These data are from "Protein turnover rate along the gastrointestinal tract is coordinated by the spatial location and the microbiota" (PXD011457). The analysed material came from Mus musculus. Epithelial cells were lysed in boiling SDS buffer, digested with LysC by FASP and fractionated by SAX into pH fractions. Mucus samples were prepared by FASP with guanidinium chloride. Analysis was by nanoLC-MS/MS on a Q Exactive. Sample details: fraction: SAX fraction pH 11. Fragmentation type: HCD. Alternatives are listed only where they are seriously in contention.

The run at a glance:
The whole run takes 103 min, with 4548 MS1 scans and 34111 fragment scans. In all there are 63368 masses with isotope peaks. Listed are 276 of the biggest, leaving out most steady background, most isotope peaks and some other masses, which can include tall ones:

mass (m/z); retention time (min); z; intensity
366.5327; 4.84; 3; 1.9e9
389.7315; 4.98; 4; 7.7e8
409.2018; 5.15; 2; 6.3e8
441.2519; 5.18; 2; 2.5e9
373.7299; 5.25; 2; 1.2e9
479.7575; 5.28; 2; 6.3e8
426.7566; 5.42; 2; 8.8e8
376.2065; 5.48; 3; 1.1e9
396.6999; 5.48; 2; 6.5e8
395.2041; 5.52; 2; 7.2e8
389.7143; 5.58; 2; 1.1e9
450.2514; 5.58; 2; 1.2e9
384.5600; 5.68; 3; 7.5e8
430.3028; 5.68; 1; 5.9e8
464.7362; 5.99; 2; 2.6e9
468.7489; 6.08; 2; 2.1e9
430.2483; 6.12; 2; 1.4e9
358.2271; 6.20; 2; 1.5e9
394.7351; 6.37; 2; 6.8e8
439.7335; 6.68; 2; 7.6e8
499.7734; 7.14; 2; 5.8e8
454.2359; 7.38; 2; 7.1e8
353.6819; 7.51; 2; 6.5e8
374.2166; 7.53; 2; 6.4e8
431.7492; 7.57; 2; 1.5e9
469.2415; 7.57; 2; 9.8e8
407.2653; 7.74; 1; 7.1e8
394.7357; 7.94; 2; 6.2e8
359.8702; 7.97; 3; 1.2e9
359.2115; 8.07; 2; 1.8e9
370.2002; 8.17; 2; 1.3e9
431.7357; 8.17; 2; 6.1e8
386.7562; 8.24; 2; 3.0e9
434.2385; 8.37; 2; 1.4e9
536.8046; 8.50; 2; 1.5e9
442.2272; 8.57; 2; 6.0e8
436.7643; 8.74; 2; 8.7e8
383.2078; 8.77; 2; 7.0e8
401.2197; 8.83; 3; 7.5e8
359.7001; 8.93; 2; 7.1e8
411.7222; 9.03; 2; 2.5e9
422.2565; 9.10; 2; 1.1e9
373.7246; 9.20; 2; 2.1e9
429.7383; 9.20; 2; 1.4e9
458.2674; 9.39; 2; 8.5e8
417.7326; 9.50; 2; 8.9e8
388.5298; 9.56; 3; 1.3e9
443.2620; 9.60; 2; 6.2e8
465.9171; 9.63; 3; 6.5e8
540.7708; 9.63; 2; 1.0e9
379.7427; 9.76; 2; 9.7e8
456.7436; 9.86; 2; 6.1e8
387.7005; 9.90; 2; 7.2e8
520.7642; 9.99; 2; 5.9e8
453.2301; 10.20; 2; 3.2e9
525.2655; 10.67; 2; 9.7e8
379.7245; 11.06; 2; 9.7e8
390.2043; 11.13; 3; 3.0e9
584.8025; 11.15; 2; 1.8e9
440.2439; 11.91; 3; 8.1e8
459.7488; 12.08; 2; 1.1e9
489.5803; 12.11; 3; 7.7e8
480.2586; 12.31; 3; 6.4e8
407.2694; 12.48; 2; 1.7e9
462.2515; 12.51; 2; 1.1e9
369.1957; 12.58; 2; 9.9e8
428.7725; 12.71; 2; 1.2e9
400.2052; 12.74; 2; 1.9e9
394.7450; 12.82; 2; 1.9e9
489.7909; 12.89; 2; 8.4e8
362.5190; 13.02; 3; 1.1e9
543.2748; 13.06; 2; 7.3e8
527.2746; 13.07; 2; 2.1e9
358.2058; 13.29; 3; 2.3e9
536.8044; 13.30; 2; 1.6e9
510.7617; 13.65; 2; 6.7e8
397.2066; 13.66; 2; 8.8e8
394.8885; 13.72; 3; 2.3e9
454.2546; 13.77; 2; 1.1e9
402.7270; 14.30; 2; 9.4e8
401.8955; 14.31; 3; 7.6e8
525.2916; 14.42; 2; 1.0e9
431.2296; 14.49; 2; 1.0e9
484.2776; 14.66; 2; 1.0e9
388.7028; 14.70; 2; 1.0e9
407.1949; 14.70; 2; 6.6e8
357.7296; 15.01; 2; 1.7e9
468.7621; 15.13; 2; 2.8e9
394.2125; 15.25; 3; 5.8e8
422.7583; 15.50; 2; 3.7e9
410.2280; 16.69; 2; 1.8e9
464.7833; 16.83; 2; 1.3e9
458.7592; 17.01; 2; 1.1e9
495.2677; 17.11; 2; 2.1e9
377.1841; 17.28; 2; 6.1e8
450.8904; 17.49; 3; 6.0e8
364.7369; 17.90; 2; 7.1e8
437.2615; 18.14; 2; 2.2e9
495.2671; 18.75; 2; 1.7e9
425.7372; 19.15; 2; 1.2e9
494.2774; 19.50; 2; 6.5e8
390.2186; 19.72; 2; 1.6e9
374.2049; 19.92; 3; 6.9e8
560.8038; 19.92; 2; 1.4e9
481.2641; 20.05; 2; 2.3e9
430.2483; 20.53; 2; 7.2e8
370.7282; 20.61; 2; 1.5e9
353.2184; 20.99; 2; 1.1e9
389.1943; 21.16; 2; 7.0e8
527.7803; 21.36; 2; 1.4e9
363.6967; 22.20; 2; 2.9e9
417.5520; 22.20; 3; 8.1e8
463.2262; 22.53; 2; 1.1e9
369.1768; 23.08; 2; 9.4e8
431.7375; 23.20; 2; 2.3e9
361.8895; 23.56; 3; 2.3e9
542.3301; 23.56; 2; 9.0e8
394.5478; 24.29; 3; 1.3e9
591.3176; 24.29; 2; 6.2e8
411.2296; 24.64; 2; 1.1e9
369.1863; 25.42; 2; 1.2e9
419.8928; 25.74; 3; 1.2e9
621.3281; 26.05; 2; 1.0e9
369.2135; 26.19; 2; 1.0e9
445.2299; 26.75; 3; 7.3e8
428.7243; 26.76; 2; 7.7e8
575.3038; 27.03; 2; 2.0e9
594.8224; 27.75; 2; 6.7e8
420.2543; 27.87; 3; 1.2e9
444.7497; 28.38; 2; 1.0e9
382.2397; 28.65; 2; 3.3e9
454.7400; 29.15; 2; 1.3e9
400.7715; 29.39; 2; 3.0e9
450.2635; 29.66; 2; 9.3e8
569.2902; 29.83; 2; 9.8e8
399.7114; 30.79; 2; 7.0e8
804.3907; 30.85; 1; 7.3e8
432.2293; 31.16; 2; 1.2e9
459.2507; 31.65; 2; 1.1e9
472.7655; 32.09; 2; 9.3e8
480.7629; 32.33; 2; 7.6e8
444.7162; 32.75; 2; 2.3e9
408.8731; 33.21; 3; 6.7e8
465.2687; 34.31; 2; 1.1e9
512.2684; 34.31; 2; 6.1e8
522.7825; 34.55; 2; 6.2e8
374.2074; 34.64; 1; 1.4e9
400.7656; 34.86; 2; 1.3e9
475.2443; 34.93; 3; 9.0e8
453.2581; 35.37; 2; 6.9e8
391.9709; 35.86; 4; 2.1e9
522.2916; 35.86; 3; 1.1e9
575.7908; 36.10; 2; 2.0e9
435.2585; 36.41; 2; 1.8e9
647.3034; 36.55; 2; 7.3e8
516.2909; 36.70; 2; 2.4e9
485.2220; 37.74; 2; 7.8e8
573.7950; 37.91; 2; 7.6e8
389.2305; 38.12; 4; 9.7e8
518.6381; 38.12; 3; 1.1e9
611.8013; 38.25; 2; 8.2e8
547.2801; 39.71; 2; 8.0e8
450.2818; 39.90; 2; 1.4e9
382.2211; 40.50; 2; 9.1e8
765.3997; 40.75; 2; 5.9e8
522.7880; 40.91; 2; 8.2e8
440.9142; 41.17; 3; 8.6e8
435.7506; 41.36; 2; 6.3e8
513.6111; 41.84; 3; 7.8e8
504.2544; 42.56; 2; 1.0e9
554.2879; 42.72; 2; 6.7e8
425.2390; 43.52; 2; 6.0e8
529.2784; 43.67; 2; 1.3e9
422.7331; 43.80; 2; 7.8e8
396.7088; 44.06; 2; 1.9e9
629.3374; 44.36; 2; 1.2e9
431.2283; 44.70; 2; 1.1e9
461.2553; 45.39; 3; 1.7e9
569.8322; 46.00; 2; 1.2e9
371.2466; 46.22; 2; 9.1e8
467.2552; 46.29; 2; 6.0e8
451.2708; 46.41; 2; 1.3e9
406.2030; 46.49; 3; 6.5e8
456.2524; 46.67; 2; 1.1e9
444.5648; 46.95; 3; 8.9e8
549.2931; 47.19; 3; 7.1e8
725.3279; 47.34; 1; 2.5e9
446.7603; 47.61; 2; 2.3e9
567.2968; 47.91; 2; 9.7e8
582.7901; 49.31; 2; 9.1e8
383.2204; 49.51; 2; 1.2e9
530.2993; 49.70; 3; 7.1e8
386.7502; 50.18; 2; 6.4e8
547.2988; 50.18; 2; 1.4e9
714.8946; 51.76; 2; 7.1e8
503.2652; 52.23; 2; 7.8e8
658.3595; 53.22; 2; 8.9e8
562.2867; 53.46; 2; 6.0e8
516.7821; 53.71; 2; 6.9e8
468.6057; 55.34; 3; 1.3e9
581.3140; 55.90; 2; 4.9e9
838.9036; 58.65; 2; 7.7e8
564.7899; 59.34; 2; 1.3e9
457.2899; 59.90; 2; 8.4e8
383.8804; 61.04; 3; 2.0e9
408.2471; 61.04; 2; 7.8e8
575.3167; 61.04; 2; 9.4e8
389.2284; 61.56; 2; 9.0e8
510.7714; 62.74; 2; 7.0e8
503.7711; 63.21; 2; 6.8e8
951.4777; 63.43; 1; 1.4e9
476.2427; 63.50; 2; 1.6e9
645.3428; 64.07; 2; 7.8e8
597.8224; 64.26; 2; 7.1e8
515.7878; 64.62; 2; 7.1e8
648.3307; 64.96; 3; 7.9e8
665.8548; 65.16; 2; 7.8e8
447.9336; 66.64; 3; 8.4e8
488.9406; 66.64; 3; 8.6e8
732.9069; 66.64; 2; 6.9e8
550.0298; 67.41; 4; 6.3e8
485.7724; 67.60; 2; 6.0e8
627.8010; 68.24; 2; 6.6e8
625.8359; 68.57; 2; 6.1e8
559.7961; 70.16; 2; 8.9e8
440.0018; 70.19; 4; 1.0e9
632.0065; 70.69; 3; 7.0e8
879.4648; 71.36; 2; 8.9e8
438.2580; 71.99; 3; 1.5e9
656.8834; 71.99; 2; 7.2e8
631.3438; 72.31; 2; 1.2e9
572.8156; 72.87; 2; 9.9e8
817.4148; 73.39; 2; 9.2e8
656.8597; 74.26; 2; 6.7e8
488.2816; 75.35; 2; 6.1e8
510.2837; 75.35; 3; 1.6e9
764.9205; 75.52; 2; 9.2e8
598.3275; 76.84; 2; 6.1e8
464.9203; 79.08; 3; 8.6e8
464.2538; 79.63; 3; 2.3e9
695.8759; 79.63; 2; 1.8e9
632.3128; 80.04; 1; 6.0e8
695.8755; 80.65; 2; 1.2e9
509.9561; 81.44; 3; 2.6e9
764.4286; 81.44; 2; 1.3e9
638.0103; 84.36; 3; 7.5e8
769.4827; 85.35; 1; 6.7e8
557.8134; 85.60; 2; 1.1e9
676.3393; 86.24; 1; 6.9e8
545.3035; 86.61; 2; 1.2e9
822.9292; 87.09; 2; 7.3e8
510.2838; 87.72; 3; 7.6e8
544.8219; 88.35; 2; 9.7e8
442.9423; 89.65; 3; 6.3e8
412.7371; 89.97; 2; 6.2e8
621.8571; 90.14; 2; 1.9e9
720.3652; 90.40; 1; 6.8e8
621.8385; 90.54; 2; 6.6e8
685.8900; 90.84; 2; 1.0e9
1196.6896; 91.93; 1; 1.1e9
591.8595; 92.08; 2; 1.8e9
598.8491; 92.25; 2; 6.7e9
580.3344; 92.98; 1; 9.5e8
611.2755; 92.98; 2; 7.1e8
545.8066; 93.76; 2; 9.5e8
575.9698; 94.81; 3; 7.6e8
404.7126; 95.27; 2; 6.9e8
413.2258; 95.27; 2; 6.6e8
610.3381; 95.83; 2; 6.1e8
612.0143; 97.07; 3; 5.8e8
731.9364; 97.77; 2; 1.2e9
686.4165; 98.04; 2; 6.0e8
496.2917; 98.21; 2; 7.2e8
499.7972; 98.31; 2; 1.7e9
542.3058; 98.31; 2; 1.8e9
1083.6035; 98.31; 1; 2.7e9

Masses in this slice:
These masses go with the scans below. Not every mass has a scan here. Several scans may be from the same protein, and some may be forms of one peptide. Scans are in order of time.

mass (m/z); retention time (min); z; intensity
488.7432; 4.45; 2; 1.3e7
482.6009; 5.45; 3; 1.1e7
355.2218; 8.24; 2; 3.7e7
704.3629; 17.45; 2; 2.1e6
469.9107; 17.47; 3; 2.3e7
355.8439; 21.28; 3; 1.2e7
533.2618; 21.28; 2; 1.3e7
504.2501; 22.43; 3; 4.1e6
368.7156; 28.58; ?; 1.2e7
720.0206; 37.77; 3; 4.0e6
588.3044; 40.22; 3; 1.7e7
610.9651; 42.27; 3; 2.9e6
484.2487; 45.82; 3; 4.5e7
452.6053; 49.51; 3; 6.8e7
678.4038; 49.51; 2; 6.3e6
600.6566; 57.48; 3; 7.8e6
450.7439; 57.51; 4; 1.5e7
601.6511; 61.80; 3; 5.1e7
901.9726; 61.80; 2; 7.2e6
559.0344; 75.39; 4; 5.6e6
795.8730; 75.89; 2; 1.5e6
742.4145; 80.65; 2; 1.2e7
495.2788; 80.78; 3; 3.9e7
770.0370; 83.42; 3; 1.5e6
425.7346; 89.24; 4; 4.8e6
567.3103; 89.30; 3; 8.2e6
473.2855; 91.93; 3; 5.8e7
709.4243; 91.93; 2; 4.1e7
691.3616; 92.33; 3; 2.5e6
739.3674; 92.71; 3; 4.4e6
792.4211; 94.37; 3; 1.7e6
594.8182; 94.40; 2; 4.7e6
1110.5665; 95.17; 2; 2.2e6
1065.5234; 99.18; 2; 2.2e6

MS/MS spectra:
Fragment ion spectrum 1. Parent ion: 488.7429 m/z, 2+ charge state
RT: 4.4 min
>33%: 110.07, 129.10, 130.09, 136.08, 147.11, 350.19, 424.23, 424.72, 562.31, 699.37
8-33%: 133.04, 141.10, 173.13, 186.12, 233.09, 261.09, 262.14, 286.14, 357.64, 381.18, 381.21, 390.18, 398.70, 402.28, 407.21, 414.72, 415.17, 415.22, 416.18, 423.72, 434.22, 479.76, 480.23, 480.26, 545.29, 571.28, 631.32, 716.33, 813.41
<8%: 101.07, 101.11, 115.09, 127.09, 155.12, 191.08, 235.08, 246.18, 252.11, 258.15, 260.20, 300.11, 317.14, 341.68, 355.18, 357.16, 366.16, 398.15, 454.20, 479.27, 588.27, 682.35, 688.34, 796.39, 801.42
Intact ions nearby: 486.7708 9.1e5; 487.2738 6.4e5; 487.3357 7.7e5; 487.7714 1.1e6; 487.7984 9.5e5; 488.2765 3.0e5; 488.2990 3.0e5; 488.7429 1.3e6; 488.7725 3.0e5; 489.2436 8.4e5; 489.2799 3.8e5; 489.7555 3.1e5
Top hit: YNHC[Carbamidomethyl]RVK
Conf.: 99%
Matched peaks:
101.11: imm. K
110.07: imm. H
129.10: y_1-18
130.09: y_1-17
133.04: imm. C(cam)
136.08: imm. Y
147.11: y_1
246.18: y_2
252.11: internal-NH
261.09: b_2-17
317.14: internal-C[Carbamidomethyl]R
341.68: y_5-17^2
350.19: y_5^2
357.64: b_5-17^2
366.16: b_5^2
398.15: b_3-17
398.70: y_6-17^2
402.28: y_3
407.21: y_6^2
415.17: b_3
454.20: internal-HC[Carbamidomethyl]R
480.23: precursor-17^2
545.29: y_4-17
562.31: y_4
682.35: y_5-17
699.37: y_5
796.39: y_6-17
813.41: y_6

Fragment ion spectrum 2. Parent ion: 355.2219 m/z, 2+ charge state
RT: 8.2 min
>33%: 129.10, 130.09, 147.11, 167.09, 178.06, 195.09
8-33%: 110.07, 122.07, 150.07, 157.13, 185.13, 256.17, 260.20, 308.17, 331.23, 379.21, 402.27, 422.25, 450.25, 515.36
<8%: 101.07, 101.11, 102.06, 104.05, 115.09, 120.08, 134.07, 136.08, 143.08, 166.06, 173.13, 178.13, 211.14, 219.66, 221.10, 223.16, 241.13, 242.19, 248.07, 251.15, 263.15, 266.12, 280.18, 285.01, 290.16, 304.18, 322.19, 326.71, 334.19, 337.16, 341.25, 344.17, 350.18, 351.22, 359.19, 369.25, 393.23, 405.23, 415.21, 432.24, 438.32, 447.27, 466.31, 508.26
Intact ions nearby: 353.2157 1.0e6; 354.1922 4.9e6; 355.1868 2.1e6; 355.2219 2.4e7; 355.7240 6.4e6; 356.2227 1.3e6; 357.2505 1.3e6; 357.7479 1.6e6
Top hit: GHIAALK
Conf.: 99%
Matched peaks:
101.11: imm. K
110.07: imm. H
115.09: internal-AA-28
129.10: y_1-18
130.09: y_1-17
143.08: internal-AA
147.11: y_1
157.13: internal-IA-28
167.09: a_2
185.13: internal-IA
195.09: b_2
223.16: internal-HI-28
242.19: y_2-18
251.15: internal-HI
256.17: internal-IAA
260.20: y_2
280.18: a_3
290.16: b_3-18
308.17: b_3
322.19: internal-HIA
326.71: y_6^2
331.23: y_3
351.22: a_4
369.25: internal-IAAL
379.21: b_4
393.23: internal-HIAA
402.27: y_4
422.25: a_5
432.24: b_5-18
450.25: b_5
515.36: y_5

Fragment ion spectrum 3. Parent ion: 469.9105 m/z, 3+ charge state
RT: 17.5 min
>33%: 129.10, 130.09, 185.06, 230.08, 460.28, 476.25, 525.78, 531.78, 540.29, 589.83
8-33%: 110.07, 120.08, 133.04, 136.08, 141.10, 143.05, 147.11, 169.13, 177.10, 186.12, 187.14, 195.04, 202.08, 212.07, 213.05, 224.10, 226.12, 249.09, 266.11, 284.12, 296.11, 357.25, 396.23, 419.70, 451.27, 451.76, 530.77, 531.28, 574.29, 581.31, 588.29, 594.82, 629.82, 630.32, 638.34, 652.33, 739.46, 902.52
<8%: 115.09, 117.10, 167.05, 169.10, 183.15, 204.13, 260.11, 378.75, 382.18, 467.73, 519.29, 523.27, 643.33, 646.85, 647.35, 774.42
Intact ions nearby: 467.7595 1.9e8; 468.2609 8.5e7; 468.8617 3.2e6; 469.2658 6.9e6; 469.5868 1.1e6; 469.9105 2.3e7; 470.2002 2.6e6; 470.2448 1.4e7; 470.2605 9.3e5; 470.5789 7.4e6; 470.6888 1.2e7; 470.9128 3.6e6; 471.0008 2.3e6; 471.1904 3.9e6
Top hit: DNVC[Carbamidomethyl]YSRRPLK
Conf.: 99%
Matched peaks:
129.10: y_1-18
130.09: y_1-17
133.04: imm. C(cam)
136.08: imm. Y
147.11: y_1
202.08: a_2
212.07: b_2-18
213.05: b_2-17
230.08: b_2
260.11: internal-VC[Carbamidomethyl]
357.25: y_3
378.75: y_6^2
451.27: y_7-18^2
451.76: y_7-17^2
460.28: y_7^2
531.28: y_8-18^2
531.78: y_8-17^2
540.29: y_8^2
581.31: y_9-17^2
589.83: y_9^2
638.34: y_10-17^2
646.85: y_10^2
647.35: y_10^2+i
739.46: y_6-17
902.52: y_7-17

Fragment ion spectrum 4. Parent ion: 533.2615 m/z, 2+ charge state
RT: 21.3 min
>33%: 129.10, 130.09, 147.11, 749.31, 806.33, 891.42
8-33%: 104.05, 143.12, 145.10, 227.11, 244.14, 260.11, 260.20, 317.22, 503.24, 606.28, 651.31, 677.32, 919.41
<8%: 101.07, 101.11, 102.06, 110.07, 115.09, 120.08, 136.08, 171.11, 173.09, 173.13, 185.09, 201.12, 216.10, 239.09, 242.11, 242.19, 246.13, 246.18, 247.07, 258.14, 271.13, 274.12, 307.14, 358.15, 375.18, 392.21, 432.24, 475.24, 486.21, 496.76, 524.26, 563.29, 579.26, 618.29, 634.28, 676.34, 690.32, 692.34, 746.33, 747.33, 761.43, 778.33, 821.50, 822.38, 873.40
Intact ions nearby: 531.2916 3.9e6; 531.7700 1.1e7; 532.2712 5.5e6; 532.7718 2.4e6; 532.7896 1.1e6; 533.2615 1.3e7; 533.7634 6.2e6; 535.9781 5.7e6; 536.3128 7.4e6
Top hit: SRMQMDGLK
Conf.: 99%
Matched peaks:
101.07: imm. Q
101.11: imm. K
104.05: imm. M
129.10: y_1-18
130.09: y_1-17
143.12: internal-GL-28
147.11: y_1
171.11: internal-GL
227.11: b_2-17
242.19: y_2-18
244.14: b_2
247.07: internal-MD
260.11: internal-MQ
260.20: y_2
317.22: y_3
358.15: b_3-17
375.18: b_3
432.24: y_4
475.24: a_4
486.21: b_4-17
503.24: b_4
524.26: precursor-18^2
606.28: a_5
634.28: b_5
749.31: b_6
778.33: a_7
806.33: b_7
822.38: y_7
891.42: a_8
919.41: b_8

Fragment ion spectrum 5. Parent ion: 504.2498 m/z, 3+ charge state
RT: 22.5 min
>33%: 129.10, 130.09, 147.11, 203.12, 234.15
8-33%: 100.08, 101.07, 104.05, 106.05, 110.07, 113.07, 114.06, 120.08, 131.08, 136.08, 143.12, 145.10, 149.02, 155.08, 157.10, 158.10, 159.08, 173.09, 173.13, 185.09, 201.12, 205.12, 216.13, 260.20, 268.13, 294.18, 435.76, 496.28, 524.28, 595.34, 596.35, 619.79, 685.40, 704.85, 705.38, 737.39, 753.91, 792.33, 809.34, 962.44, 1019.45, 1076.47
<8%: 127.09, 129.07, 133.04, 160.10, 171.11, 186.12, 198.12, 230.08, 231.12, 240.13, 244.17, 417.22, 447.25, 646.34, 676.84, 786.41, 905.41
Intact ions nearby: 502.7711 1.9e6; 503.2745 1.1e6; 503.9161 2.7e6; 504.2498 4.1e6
Top hit: TGLSRSVSC[Carbamidomethyl]DNVSK at M+1
Conf.: 99%
Matched peaks:
129.10: y_1-18
130.09: y_1-17
131.08: a_2
133.04: imm. C(cam)
147.11: y_1
159.08: b_2
216.13: y_2-18
234.15: y_2
244.17: a_3
447.25: y_4
619.79: y_11^2
704.85: y_13^2
809.34: y_7

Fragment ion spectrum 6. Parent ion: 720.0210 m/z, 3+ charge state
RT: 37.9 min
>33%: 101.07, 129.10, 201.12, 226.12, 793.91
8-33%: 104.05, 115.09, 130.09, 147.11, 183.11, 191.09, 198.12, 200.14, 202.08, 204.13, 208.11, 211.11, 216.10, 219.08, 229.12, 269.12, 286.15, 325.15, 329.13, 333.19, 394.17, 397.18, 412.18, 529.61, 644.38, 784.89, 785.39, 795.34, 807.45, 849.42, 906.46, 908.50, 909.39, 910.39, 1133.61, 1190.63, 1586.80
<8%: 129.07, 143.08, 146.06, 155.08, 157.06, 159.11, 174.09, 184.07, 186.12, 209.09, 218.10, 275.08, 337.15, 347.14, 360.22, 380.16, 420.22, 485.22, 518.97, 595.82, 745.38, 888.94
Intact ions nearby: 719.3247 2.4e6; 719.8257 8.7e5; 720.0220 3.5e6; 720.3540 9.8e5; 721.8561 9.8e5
Top hit: MSQPQPGNQGPQTYRQGVGK
Conf.: 99%
Matched peaks:
101.07: imm. Q
104.05: imm. M
129.10: y_1-18
130.09: y_1-17
147.11: y_1
186.12: y_2-18
191.09: a_2
204.13: y_2
219.08: b_2
269.12: internal-PGN
329.13: b_3-18
347.14: b_3
360.22: y_4
397.18: internal-QPGN
595.82: y_11^2
644.38: y_6
745.38: y_14^2
784.89: y_15-18^2
785.39: y_15-17^2
793.91: y_15^2
807.45: y_7
849.42: y_16-17^2
906.46: y_17^2
908.50: y_8
1133.61: y_10
1190.63: y_11
1586.80: y_15

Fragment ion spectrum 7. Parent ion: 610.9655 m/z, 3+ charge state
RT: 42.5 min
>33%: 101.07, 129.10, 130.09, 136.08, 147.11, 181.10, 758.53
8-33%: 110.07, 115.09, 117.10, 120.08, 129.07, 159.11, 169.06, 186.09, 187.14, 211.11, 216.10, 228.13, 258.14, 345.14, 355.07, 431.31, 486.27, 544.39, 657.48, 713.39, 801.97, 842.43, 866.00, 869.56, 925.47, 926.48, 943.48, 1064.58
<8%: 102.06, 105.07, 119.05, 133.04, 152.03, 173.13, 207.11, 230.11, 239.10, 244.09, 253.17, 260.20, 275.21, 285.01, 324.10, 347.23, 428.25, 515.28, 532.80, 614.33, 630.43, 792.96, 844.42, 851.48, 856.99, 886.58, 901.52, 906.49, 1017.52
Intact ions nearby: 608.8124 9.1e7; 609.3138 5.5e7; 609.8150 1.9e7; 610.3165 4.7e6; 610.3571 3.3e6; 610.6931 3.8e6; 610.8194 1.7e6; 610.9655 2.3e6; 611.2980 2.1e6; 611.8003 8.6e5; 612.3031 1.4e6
Top hit: YC[Carbamidomethyl]TNEVYQQRTLQK
Conf.: 85%
Alternatives: anything else (confidence 15%)
Matched peaks:
101.07: imm. Q
102.06: imm. E
129.10: y_1-18
130.09: y_1-17
133.04: imm. C(cam)
136.08: imm. Y
147.11: y_1
258.14: y_2-17
324.10: b_2
345.14: internal-TNE
532.80: y_8^2
901.52: y_7
1064.58: y_8

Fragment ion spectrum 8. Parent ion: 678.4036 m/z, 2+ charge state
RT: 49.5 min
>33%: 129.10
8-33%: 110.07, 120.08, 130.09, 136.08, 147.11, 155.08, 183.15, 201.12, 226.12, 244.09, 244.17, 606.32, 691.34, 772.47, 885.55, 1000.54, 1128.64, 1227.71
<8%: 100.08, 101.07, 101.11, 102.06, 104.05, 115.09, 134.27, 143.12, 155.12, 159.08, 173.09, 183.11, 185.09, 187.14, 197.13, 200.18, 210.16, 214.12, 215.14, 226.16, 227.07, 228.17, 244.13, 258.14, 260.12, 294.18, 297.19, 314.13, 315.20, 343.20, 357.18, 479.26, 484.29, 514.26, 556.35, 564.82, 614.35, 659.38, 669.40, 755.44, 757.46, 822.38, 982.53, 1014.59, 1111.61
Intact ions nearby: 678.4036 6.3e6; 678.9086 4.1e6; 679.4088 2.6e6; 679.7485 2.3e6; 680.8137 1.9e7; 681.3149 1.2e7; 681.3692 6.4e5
Top hit: KVNEILNRLEK
Conf.: 99%
Matched peaks:
101.11: a_1
102.06: imm. E
129.10: y_1-18
130.09: y_1-17
147.11: y_1
200.18: a_2
210.16: b_2-18
228.17: b_2
258.14: y_2-18
357.18: internal-NEI
484.29: b_8^2
564.82: y_9^2
614.35: y_10^2
659.38: y_5
669.40: precursor-18^2
755.44: y_6-17
772.47: y_6
885.55: y_7
1014.59: y_8
1111.61: y_9-17
1128.64: y_9
1227.71: y_10

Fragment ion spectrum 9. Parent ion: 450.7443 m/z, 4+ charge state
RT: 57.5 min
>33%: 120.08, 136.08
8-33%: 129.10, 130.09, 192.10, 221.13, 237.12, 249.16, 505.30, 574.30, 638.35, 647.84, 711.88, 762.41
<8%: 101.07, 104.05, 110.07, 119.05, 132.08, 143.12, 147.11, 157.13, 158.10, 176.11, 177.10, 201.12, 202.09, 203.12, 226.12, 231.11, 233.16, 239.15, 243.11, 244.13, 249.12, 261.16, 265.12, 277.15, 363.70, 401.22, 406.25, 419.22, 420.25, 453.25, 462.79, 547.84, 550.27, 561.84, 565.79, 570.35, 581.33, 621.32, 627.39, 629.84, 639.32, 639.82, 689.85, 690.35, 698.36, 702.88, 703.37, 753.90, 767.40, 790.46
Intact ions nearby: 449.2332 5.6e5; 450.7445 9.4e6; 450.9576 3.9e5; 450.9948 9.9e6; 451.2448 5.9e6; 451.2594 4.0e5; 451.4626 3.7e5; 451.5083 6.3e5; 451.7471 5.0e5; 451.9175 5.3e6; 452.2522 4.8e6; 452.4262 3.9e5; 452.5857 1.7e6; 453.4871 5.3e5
Top hit: IYTFNQSRYPRINK
Conf.: 99%
Matched peaks:
101.07: imm. Q
120.08: imm. F
129.10: y_1-18
130.09: y_1-17
136.08: imm. Y
147.11: y_1
221.13: internal-TF-28
231.11: internal-TF-18
237.12: internal-YT-28
243.11: internal-NQ
244.13: y_2-17
249.12: internal-TF
249.16: a_2
261.16: y_2
265.12: internal-YT
277.15: b_2
581.33: y_9^2
627.39: y_5
629.84: y_10-17^2
638.35: y_10^2
639.32: b_5
702.88: y_11-18^2
703.37: y_11-17^2
711.88: y_11^2
753.90: y_12-17^2
762.41: y_12^2
790.46: y_6

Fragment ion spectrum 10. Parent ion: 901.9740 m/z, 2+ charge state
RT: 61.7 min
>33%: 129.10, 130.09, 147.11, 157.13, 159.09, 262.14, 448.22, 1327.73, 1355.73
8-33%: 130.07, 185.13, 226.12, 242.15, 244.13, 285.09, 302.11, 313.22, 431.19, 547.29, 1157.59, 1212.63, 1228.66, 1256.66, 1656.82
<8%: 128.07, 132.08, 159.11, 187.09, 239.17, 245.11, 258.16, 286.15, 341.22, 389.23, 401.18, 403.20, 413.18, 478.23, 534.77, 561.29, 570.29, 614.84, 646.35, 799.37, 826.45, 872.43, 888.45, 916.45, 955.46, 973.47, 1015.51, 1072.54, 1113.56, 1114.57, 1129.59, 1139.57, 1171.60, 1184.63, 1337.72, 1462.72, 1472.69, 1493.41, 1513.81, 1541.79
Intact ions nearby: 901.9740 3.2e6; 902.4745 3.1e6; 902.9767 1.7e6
Top hit: AIGVSNQRETTVVWDK
Conf.: 99%
Matched peaks:
129.10: y_1-18
130.09: y_1-17
147.11: y_1
157.13: a_2
159.09: imm. W
185.13: b_2
242.15: b_3
244.13: y_2-18
245.11: y_2-17
258.16: internal-VW-28
262.14: y_2
286.15: internal-VW
302.11: internal-WD
313.22: a_4
341.22: b_4
401.18: internal-VWD
431.19: y_3-17
448.22: y_3
547.29: y_4
570.29: b_11-18^2
646.35: y_5
826.45: b_8
1129.59: a_11
1157.59: b_11
1228.66: a_12
1256.66: b_12
1327.73: a_13
1337.72: b_13-18
1355.73: b_13
1462.72: y_12
1513.81: a_14
1541.79: b_14

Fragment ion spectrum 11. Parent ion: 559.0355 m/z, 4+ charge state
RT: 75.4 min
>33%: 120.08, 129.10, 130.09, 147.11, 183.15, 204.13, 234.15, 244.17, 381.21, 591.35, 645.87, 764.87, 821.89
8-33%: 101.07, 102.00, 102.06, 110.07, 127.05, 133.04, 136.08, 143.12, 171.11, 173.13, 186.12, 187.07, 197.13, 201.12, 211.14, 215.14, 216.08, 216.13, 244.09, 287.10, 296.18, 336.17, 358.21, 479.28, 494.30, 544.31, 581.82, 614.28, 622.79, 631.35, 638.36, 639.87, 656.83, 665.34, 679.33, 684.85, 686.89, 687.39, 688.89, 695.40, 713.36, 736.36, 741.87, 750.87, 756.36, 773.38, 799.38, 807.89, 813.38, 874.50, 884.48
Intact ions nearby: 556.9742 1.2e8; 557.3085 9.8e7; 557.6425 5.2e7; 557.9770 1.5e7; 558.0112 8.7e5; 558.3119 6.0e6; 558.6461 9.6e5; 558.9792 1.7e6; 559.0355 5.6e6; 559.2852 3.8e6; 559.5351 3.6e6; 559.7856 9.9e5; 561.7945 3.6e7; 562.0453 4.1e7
Top hit: C[Carbamidomethyl]GAENIRRAESLNGNPLFSK
Conf.: 90%
Matched peaks:
102.06: imm. E
120.08: imm. F
129.10: y_1-18
130.09: y_1-17
133.04: a_1
147.11: y_1
173.13: internal-SL-28
183.15: internal-PL-28
201.12: internal-SL
211.14: internal-PL
216.13: y_2-18
234.15: y_2
244.09: internal-EN
296.18: y_5^2
358.21: internal-PLF
381.21: y_3
494.30: y_4
591.35: y_5
614.28: b_11-17^2
622.79: b_11^2
679.33: b_12^2
687.39: y_6-18
736.36: b_13^2
756.36: b_14-17^2
764.87: b_14^2
813.38: b_15-17^2
821.89: b_15^2

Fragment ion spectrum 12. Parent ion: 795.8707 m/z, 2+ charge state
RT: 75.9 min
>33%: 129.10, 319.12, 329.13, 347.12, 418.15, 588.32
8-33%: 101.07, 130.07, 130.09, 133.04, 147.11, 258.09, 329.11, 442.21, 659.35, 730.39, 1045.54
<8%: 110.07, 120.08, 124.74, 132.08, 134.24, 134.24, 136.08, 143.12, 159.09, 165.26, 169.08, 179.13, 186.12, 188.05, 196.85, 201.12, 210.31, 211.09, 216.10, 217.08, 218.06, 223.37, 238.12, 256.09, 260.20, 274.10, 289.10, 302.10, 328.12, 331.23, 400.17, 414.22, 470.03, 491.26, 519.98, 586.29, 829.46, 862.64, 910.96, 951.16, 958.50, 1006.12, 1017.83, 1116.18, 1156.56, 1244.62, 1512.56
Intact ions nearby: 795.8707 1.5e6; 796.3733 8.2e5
Top hit: C[Carbamidomethyl]WAQSEVAAPC[Carbamidomethyl]ALK
Conf.: 99%
Matched peaks:
101.07: imm. Q
129.10: y_1-18
130.09: y_1-17
133.04: a_1
147.11: y_1
159.09: imm. W
216.10: internal-QS
217.08: internal-SE
258.09: internal-PC[Carbamidomethyl]
260.20: y_2
319.12: a_2
329.11: b_2-18
329.13: internal-APC[Carbamidomethyl]
331.23: y_3
347.12: b_2
400.17: internal-AAPC[Carbamidomethyl]
418.15: b_3
442.21: internal-PC[Carbamidomethyl]AL
491.26: y_4
588.32: y_5
659.35: y_6
730.39: y_7
829.46: y_8
958.50: y_9
1045.54: y_10
1156.56: y_11-17
1244.62: y_12

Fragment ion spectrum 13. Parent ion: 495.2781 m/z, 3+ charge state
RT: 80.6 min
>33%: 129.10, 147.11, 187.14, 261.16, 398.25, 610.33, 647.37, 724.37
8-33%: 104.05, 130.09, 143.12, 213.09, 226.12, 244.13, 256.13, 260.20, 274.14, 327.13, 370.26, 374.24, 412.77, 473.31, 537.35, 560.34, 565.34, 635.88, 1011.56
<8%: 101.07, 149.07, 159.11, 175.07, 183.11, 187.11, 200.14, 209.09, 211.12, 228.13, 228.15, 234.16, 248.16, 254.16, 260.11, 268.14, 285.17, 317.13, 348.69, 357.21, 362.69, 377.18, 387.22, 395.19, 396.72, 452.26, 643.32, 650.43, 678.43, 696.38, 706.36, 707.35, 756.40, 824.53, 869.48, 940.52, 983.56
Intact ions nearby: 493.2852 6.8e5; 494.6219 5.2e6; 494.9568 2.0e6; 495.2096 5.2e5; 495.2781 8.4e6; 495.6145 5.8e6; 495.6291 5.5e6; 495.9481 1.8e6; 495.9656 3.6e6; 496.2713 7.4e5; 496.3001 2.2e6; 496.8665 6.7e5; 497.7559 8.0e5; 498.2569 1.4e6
Top hit: ARGLPDNISSVLNK
Conf.: 99%
Matched peaks:
129.10: y_1-18
130.09: y_1-17
147.11: y_1
159.11: internal-SV-28
175.07: internal-SS
187.11: internal-SV
200.14: internal-NI-28
211.12: b_2-17
213.09: internal-PD
228.13: internal-NI
228.15: b_2
244.13: y_2-17
248.16: b_5^2
256.13: internal-SSV-18
261.16: y_2
268.14: b_3-17
274.14: internal-SSV
285.17: b_3
327.13: internal-PDN
357.21: y_3-17
362.69: b_7^2
370.26: a_4
374.24: y_3
387.22: internal-ISSV
398.25: b_4
473.31: y_4
560.34: y_5
610.33: b_6
647.37: y_6
696.38: a_7
706.36: b_7-18
707.35: b_7-17
724.37: b_7

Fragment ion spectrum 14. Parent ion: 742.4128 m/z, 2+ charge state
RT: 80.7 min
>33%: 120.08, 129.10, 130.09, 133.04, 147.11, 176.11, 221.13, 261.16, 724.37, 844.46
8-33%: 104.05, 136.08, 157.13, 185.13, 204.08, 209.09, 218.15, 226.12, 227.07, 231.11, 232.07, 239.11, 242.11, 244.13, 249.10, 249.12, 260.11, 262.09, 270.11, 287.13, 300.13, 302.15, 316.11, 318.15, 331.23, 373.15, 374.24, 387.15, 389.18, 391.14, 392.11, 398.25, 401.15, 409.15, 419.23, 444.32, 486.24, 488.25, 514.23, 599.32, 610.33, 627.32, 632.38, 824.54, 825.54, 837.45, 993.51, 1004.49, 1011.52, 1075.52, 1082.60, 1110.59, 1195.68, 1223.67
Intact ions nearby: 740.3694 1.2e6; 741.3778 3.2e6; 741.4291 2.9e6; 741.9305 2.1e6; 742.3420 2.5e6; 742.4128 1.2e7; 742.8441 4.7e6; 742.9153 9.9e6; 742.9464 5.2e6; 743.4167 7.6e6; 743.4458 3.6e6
The same neutral mass as scan 13, at another charge and at about the same time. The peaks in common include that scan's b_4, b_6, b_7, y_1, y_2 and y_3.
Top hit: ARGLPDNISSVLNK
Conf.: 99%
Matched peaks:
129.10: y_1-18
130.09: y_1-17
147.11: y_1
244.13: y_2-17
261.16: y_2
374.24: y_3
398.25: b_4
419.23: b_8^2
610.33: b_6
724.37: b_7
837.45: b_8
993.51: b_10-18
1011.52: b_10
1082.60: a_11
1110.59: b_11
1195.68: a_12
1223.67: b_12
Likely co-fragmented peptide: FTC[Carbamidomethyl]AC[Carbamidomethyl]PDGMLLAK (2+, m/z 742.34): y_2 218.15, b_2 249.12, y_3 331.23, b_3 409.15, y_4 444.32, y_6 632.38, y_8 844.46, y_9 1004.49, y_10 1075.52

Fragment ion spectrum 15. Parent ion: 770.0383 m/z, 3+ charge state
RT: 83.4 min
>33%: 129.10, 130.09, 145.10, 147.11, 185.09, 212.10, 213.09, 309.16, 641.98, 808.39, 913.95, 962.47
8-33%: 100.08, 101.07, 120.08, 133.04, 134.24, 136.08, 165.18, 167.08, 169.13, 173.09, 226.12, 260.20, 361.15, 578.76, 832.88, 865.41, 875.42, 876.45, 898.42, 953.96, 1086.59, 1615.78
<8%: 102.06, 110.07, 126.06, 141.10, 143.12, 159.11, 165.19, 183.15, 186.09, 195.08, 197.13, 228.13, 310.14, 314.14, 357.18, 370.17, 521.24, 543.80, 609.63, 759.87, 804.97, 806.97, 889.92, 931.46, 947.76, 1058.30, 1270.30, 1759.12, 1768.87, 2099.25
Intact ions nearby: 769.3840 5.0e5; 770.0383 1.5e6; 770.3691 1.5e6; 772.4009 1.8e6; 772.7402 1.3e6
Top hit: ATPDPPNPSGQC[Carbamidomethyl]PIC[Carbamidomethyl]RWNLK
Conf.: 99%
Matched peaks:
101.07: imm. Q
129.10: y_1-18
130.09: y_1-17
133.04: imm. C(cam)
145.10: a_2
147.11: y_1
173.09: b_2
260.20: y_2
309.16: internal-PPN
310.14: internal-PDP
314.14: internal-TPD
370.17: internal-PSGQ
521.24: internal-PDPPN
543.80: y_8^2
759.87: y_12^2
808.39: y_13^2
865.41: y_14^2
876.45: y_6
913.95: y_15^2
953.96: y_16-17^2
962.47: y_16^2
1086.59: y_8
1615.78: y_13

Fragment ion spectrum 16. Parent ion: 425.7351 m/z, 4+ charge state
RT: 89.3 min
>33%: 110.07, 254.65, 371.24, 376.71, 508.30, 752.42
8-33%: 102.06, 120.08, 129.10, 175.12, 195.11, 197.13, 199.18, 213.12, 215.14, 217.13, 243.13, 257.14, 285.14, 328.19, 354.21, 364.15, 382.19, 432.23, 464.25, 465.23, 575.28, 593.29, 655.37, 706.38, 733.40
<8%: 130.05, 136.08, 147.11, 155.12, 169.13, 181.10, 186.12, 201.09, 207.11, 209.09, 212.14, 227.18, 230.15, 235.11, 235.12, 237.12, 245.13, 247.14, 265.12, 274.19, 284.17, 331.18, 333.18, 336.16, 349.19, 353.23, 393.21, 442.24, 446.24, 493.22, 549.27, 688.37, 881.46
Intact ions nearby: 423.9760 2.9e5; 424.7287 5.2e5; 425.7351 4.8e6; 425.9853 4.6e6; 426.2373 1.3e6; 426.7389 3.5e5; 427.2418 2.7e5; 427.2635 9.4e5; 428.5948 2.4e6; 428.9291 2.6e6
Top hit: KTYAEILEPFHPVR
Conf.: 99%
Matched peaks:
102.06: imm. E
110.07: imm. H
120.08: imm. F
136.08: imm. Y
169.13: internal-PV-28
175.12: y_1
186.12: y_3^2
197.13: internal-PV
199.18: internal-IL-28
201.09: internal-AE
207.11: internal-YA-28
212.14: b_2-18
213.12: b_2-17
215.14: internal-EI-28
217.13: internal-PF-28
227.18: internal-IL
230.15: b_2
235.11: internal-YA
235.12: internal-HP
237.12: internal-TY-28
243.13: internal-EI
245.13: internal-PF
254.65: y_4^2
257.14: internal-FH-28
265.12: internal-TY
274.19: y_2
285.14: internal-FH
328.19: y_5^2
336.16: internal-TYA
353.23: y_3-18
354.21: y_3-17
364.15: internal-YAE
371.24: y_3
376.71: y_6^2
382.19: internal-PFH
393.21: b_3
432.23: y_7-18^2
446.24: b_4-18
464.25: b_4
508.30: y_4
575.28: b_5-18
593.29: b_5
655.37: y_5
688.37: b_6-18
706.38: b_6
752.42: y_6
881.46: y_7

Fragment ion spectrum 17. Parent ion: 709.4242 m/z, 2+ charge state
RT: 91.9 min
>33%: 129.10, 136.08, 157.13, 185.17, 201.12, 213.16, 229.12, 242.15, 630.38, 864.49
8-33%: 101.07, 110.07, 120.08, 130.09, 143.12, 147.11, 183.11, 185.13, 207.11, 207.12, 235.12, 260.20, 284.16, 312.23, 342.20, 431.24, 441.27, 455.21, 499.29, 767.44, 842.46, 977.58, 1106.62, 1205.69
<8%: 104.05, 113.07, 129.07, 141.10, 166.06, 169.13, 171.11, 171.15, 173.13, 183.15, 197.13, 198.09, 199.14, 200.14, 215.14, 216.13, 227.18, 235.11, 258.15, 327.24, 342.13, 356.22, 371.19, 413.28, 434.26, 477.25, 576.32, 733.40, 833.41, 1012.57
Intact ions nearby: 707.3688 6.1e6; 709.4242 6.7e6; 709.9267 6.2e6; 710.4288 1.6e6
Top hit: LVVELPHPVSSKL
Conf.: 99%
Matched peaks:
110.07: imm. H
185.17: a_2
213.16: b_2
260.20: y_2
284.16: internal-PVS
312.23: b_3
342.20: internal-VEL
371.19: internal-PVSS
413.28: a_4
431.24: internal-PHPV
434.26: y_4
441.27: b_4
477.25: internal-ELPH
499.29: internal-PVSSK
630.38: y_6
767.44: y_7
864.49: y_8
977.58: y_9
1106.62: y_10
1205.69: y_11

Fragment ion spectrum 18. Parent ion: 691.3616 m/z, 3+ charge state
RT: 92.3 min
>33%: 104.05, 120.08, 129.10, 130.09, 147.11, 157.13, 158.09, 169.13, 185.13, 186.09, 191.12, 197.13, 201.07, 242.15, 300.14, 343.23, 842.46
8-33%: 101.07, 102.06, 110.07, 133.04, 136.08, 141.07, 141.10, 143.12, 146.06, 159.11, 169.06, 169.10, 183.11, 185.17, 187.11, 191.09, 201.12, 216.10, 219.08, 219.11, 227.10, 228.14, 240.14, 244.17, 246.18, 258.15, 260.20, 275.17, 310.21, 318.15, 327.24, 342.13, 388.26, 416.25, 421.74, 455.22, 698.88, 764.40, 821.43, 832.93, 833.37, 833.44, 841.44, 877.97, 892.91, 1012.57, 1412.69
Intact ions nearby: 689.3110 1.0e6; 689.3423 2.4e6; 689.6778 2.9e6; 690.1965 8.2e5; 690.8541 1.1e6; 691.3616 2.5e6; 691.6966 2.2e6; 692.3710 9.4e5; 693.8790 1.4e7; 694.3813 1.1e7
Top hit: MSVLNMVVSRNPGNTEPVK
Conf.: 99%
Matched peaks:
102.06: imm. E
104.05: imm. M
129.10: y_1-18
130.09: y_1-17
147.11: y_1
191.09: a_2
201.07: b_2-18
219.08: b_2
246.18: y_2
300.14: b_3-18
318.15: b_3
343.23: y_3
698.88: y_13^2
764.40: y_14^2
821.43: y_15^2
841.44: y_8
877.97: y_16^2

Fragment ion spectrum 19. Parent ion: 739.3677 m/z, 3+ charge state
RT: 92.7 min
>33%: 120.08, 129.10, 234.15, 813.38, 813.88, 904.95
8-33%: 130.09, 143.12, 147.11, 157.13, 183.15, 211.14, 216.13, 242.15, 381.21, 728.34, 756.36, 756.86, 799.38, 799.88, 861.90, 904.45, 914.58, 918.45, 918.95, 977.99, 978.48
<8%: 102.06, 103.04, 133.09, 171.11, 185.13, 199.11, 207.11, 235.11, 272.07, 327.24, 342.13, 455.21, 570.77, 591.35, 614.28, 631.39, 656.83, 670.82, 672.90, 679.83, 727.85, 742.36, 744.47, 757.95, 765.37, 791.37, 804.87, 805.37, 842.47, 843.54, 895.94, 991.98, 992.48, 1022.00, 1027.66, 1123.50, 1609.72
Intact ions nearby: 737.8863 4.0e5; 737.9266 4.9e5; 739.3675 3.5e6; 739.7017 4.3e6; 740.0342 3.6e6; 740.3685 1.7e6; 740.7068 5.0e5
Relative to scan 11, the neutral mass is about 17.03 Da lighter. The peaks in common include that scan's y_1, y_2, y_3 and y_5. Moved by the same mass, divided by the ion's charge: scan 11's b_11^2 to 614.28, b_12^2 to 670.82, b_13^2 to 727.85, b_14^2 to 756.36, b_15^2 to 813.38.
Top hit: C[Pyro-carbamidomethyl]GAENIRRAESLNGNPLFSK
Conf.: 70%
Alternatives: anything else (confidence 30%)
Matched peaks:
102.06: imm. E
120.08: imm. F
129.10: y_1-18
130.09: y_1-17
147.11: y_1
183.15: internal-PL-28
207.11: internal-FS-28
211.14: internal-PL
216.13: y_2-18
234.15: y_2
235.11: internal-FS
272.07: b_3
381.21: y_3
570.77: b_10^2
591.35: y_5
614.28: b_11^2
670.82: b_12^2
727.85: b_13^2
756.36: b_14^2
756.86: b_14^2+i
804.87: b_15-17^2
805.37: b_15-17^2+i
813.38: b_15^2
813.88: b_15^2+i
842.47: y_15-18^2
861.90: b_16^2
918.45: b_17^2
918.95: b_17^2+i
991.98: b_18^2
992.48: b_18^2+i
1123.50: b_10-17

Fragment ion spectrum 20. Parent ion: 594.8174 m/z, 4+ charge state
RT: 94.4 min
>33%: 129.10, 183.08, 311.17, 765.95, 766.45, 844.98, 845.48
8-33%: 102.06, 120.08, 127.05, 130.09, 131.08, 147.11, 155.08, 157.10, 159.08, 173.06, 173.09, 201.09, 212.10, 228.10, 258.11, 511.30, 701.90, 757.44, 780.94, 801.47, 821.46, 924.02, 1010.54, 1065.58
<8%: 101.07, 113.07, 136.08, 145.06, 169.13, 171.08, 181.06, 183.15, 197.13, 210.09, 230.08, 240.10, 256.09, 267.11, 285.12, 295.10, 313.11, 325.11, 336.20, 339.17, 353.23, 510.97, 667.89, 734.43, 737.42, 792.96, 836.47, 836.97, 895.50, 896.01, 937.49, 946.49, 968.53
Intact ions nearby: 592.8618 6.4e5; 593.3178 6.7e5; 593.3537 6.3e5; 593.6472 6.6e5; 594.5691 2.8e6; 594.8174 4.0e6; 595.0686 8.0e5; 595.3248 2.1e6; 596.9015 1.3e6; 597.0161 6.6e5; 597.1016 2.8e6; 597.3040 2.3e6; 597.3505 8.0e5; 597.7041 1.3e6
Top hit: EAGVGN[Deamidated]GTSAPVRLPFSGFRVQK at M+1
Conf.: 90%
Matched peaks:
101.07: imm. Q
102.06: a_1
120.08: imm. F
129.10: y_1-18
130.09: y_1-17
147.11: y_1
173.09: a_2
183.08: b_2-18
201.09: b_2
230.08: internal-GN[Deamidated]G
240.10: b_3-18
258.11: b_3
339.17: b_4-18
353.23: internal-PVR
510.97: y_13^3
511.30: y_13^3+i
667.89: y_11^2
734.43: y_6
757.44: y_13-17^2
765.95: y_13^2
766.45: y_13^2+i
792.96: y_14-17^2
801.47: y_14^2
821.46: y_7
836.47: y_15-17^2
836.97: y_15-17^2+i
844.98: y_15^2
845.48: y_15^2+i
895.50: y_16^2
896.01: y_16^2+i
924.02: y_17^2
968.53: y_8
1065.58: y_9

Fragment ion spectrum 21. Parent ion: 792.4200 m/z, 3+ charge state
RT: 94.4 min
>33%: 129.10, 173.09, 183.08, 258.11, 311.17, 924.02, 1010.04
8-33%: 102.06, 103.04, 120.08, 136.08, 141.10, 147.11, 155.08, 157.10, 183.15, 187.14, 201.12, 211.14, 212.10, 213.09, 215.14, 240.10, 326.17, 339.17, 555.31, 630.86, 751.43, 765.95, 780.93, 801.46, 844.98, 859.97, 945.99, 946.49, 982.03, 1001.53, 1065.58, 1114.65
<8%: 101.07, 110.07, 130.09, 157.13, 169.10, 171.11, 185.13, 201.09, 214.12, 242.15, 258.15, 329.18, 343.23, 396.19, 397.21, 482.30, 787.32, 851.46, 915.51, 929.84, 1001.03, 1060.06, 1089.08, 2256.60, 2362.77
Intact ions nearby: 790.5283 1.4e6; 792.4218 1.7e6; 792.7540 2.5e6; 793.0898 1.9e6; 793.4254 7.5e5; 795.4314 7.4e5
Top hit: EAGVGN[Deamidated]GTSAPVRLPFSGFRVQK
Conf.: 90%
Matched peaks:
101.07: imm. Q
102.06: a_1
120.08: imm. F
129.10: y_1-18
130.09: y_1-17
141.10: internal-AP-28
147.11: y_1
157.10: internal-GV
169.10: internal-AP
173.09: a_2
183.08: b_2-18
183.15: internal-LP-28
201.09: b_2
211.14: internal-LP
214.12: internal-GVG
240.10: b_3-18
258.11: b_3
258.15: y_2-17
339.17: b_4-18
396.19: b_5-18
765.95: y_13^2
801.46: y_14^2
844.98: y_15^2
915.51: y_17-17^2
924.02: y_17^2
1001.03: y_19-18^2
1001.53: y_19-17^2
1010.04: y_19^2
1065.58: y_9

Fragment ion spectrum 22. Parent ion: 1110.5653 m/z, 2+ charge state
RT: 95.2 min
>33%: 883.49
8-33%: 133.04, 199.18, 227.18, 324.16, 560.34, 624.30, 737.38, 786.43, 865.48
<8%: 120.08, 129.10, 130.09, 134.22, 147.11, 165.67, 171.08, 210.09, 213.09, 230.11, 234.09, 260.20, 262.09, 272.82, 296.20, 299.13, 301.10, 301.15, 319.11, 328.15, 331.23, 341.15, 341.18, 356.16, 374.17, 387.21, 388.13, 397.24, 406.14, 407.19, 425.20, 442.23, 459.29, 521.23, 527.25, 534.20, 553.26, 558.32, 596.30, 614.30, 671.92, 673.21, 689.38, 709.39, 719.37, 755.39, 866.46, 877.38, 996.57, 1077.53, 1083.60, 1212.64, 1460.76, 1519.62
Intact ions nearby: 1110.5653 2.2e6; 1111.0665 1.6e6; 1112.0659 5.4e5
Top hit: LLC[Carbamidomethyl]TGSQTFESLPPETQALK
Conf.: 99%
Matched peaks:
120.08: imm. F
129.10: y_1-18
130.09: y_1-17
133.04: imm. C(cam)
147.11: y_1
199.18: a_2
227.18: b_2
230.11: internal-QT
234.09: internal-C[Carbamidomethyl]T-28
260.20: y_2
262.09: internal-C[Carbamidomethyl]T
301.10: internal-C[Carbamidomethyl]TG-18
301.15: internal-TQA
319.11: internal-C[Carbamidomethyl]TG
324.16: internal-PPE
328.15: internal-PET
331.23: y_3
374.17: internal-TGSQ
387.21: b_3
406.14: internal-C[Carbamidomethyl]TGS
425.20: internal-PPET
459.29: y_4
527.25: internal-PETQA
553.26: internal-PPETQ
560.34: y_5
614.30: b_6-18
624.30: internal-PPETQA
689.38: y_6
786.43: y_7
865.48: y_8-18
866.46: y_8-17
883.49: y_8
996.57: y_9
1083.60: y_10
1212.64: y_11
1460.76: y_13

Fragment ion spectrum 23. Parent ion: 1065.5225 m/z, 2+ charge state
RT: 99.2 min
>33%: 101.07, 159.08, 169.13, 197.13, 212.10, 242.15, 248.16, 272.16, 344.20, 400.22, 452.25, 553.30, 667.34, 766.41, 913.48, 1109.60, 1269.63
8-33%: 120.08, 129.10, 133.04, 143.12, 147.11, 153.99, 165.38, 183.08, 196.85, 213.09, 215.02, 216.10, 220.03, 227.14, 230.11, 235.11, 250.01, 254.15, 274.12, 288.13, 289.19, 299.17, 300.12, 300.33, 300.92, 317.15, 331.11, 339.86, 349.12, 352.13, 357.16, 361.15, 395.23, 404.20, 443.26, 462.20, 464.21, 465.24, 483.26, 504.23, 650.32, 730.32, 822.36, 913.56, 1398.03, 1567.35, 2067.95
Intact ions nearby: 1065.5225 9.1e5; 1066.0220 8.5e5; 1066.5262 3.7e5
Top hit: TGIQTSC[Carbamidomethyl]LC[Carbamidomethyl]PVFVNTGFTK
Conf.: 99%
Matched peaks:
101.07: imm. Q
120.08: imm. F
129.10: y_1-18
133.04: imm. C(cam)
147.11: y_1
159.08: b_2
169.13: internal-PV-28
197.13: internal-PV
212.10: internal-QT-18
216.10: internal-NT
230.11: internal-QT
242.15: internal-IQ
248.16: y_2
254.15: b_3-18
272.16: b_3
274.12: internal-C[Carbamidomethyl]L
299.17: internal-GIQ
317.15: internal-QTS
331.11: internal-TSC[Carbamidomethyl]-18
344.20: internal-PVF
349.12: internal-TSC[Carbamidomethyl]
357.16: internal-C[Carbamidomethyl]PV
361.15: internal-SC[Carbamidomethyl]L
395.23: y_3
400.22: b_4
443.26: internal-PVFV
452.25: y_4
462.20: internal-TSC[Carbamidomethyl]L
483.26: b_5-18
504.23: internal-C[Carbamidomethyl]PVF
553.30: y_5
650.32: y_6-17
667.34: y_6
730.32: b_7-18
766.41: y_7
913.48: y_8
1109.60: y_10
1269.63: y_11

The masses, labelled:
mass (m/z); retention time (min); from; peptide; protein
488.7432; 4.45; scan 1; YNHC[Carbamidomethyl]RVK; Ugp2
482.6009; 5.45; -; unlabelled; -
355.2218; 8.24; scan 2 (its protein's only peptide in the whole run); GHIAALK; Gale (rests on one peptide)
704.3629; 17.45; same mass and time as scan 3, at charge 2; DNVC[Carbamidomethyl]YSRRPLK; Mrps18a
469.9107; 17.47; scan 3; DNVC[Carbamidomethyl]YSRRPLK; Mrps18a
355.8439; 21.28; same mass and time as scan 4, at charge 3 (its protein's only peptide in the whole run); SRMQMDGLK; Slc25a45 (rests on one peptide)
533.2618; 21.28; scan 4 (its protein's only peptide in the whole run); SRMQMDGLK; Slc25a45 (rests on one peptide)
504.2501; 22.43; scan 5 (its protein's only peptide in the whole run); TGLSRSVSC[Carbamidomethyl]DNVSK at M+1; Ints12 (rests on one peptide)
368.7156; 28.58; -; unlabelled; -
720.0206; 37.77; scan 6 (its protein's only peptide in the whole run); MSQPQPGNQGPQTYRQGVGK; Ppil2 (rests on one peptide)
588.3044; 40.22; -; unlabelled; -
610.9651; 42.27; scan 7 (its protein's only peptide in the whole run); YC[Carbamidomethyl]TNEVYQQRTLQK; Arhgef26 (rests on one peptide)
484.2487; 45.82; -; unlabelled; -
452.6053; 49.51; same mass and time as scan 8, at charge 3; KVNEILNRLEK; Ccdc25
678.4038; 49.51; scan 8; KVNEILNRLEK; Ccdc25
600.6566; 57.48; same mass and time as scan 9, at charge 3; IYTFNQSRYPRINK; Ugp2
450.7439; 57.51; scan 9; IYTFNQSRYPRINK; Ugp2
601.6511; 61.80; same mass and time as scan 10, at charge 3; AIGVSNQRETTVVWDK; Gk (or a close relative)
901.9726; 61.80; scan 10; AIGVSNQRETTVVWDK; Gk (or a close relative)
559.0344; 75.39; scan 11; C[Carbamidomethyl]GAENIRRAESLNGNPLFSK; Fech
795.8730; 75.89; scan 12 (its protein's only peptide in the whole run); C[Carbamidomethyl]WAQSEVAAPC[Carbamidomethyl]ALK; Pigx (rests on one peptide)
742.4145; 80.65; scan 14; ARGLPDNISSVLNK; Ugp2
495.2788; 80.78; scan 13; ARGLPDNISSVLNK; Ugp2
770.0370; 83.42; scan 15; ATPDPPNPSGQC[Carbamidomethyl]PIC[Carbamidomethyl]RWNLK; Mrps18a
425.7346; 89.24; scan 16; KTYAEILEPFHPVR; Ndufc2
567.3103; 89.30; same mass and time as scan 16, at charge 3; KTYAEILEPFHPVR; Ndufc2
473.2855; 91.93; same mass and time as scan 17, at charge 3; LVVELPHPVSSKL; Ptgr3
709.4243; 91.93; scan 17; LVVELPHPVSSKL; Ptgr3
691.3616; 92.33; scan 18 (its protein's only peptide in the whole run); MSVLNMVVSRNPGNTEPVK; Tsr1 (rests on one peptide)
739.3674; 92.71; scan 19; C[Pyro-carbamidomethyl]GAENIRRAESLNGNPLFSK (uncertain); Fech, if the peptide is right
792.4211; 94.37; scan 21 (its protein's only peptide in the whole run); EAGVGN[Deamidated]GTSAPVRLPFSGFRVQK; Dcps (rests on one peptide)
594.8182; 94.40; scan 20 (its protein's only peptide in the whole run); EAGVGN[Deamidated]GTSAPVRLPFSGFRVQK at M+1; Dcps (rests on one peptide)
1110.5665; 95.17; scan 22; LLC[Carbamidomethyl]TGSQTFESLPPETQALK; Efl1
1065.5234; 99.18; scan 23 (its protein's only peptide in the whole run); TGIQTSC[Carbamidomethyl]LC[Carbamidomethyl]PVFVNTGFTK; Hsd17b13 (rests on one peptide)

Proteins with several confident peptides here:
- Scans 1, 9, 13 and 14: 3 peptides of UTP--glucose-1-phosphate uridylyltransferase (Ugp2, Q91ZJ5). These scans cover residues 94-107 and 178-198 of its 508 residues.
- Scans 3 and 15: 2 peptides of Large ribosomal subunit protein mL66 (Mrps18a, Q99N85). These scans cover residues 59-78 and 183-193 of its 196 residues.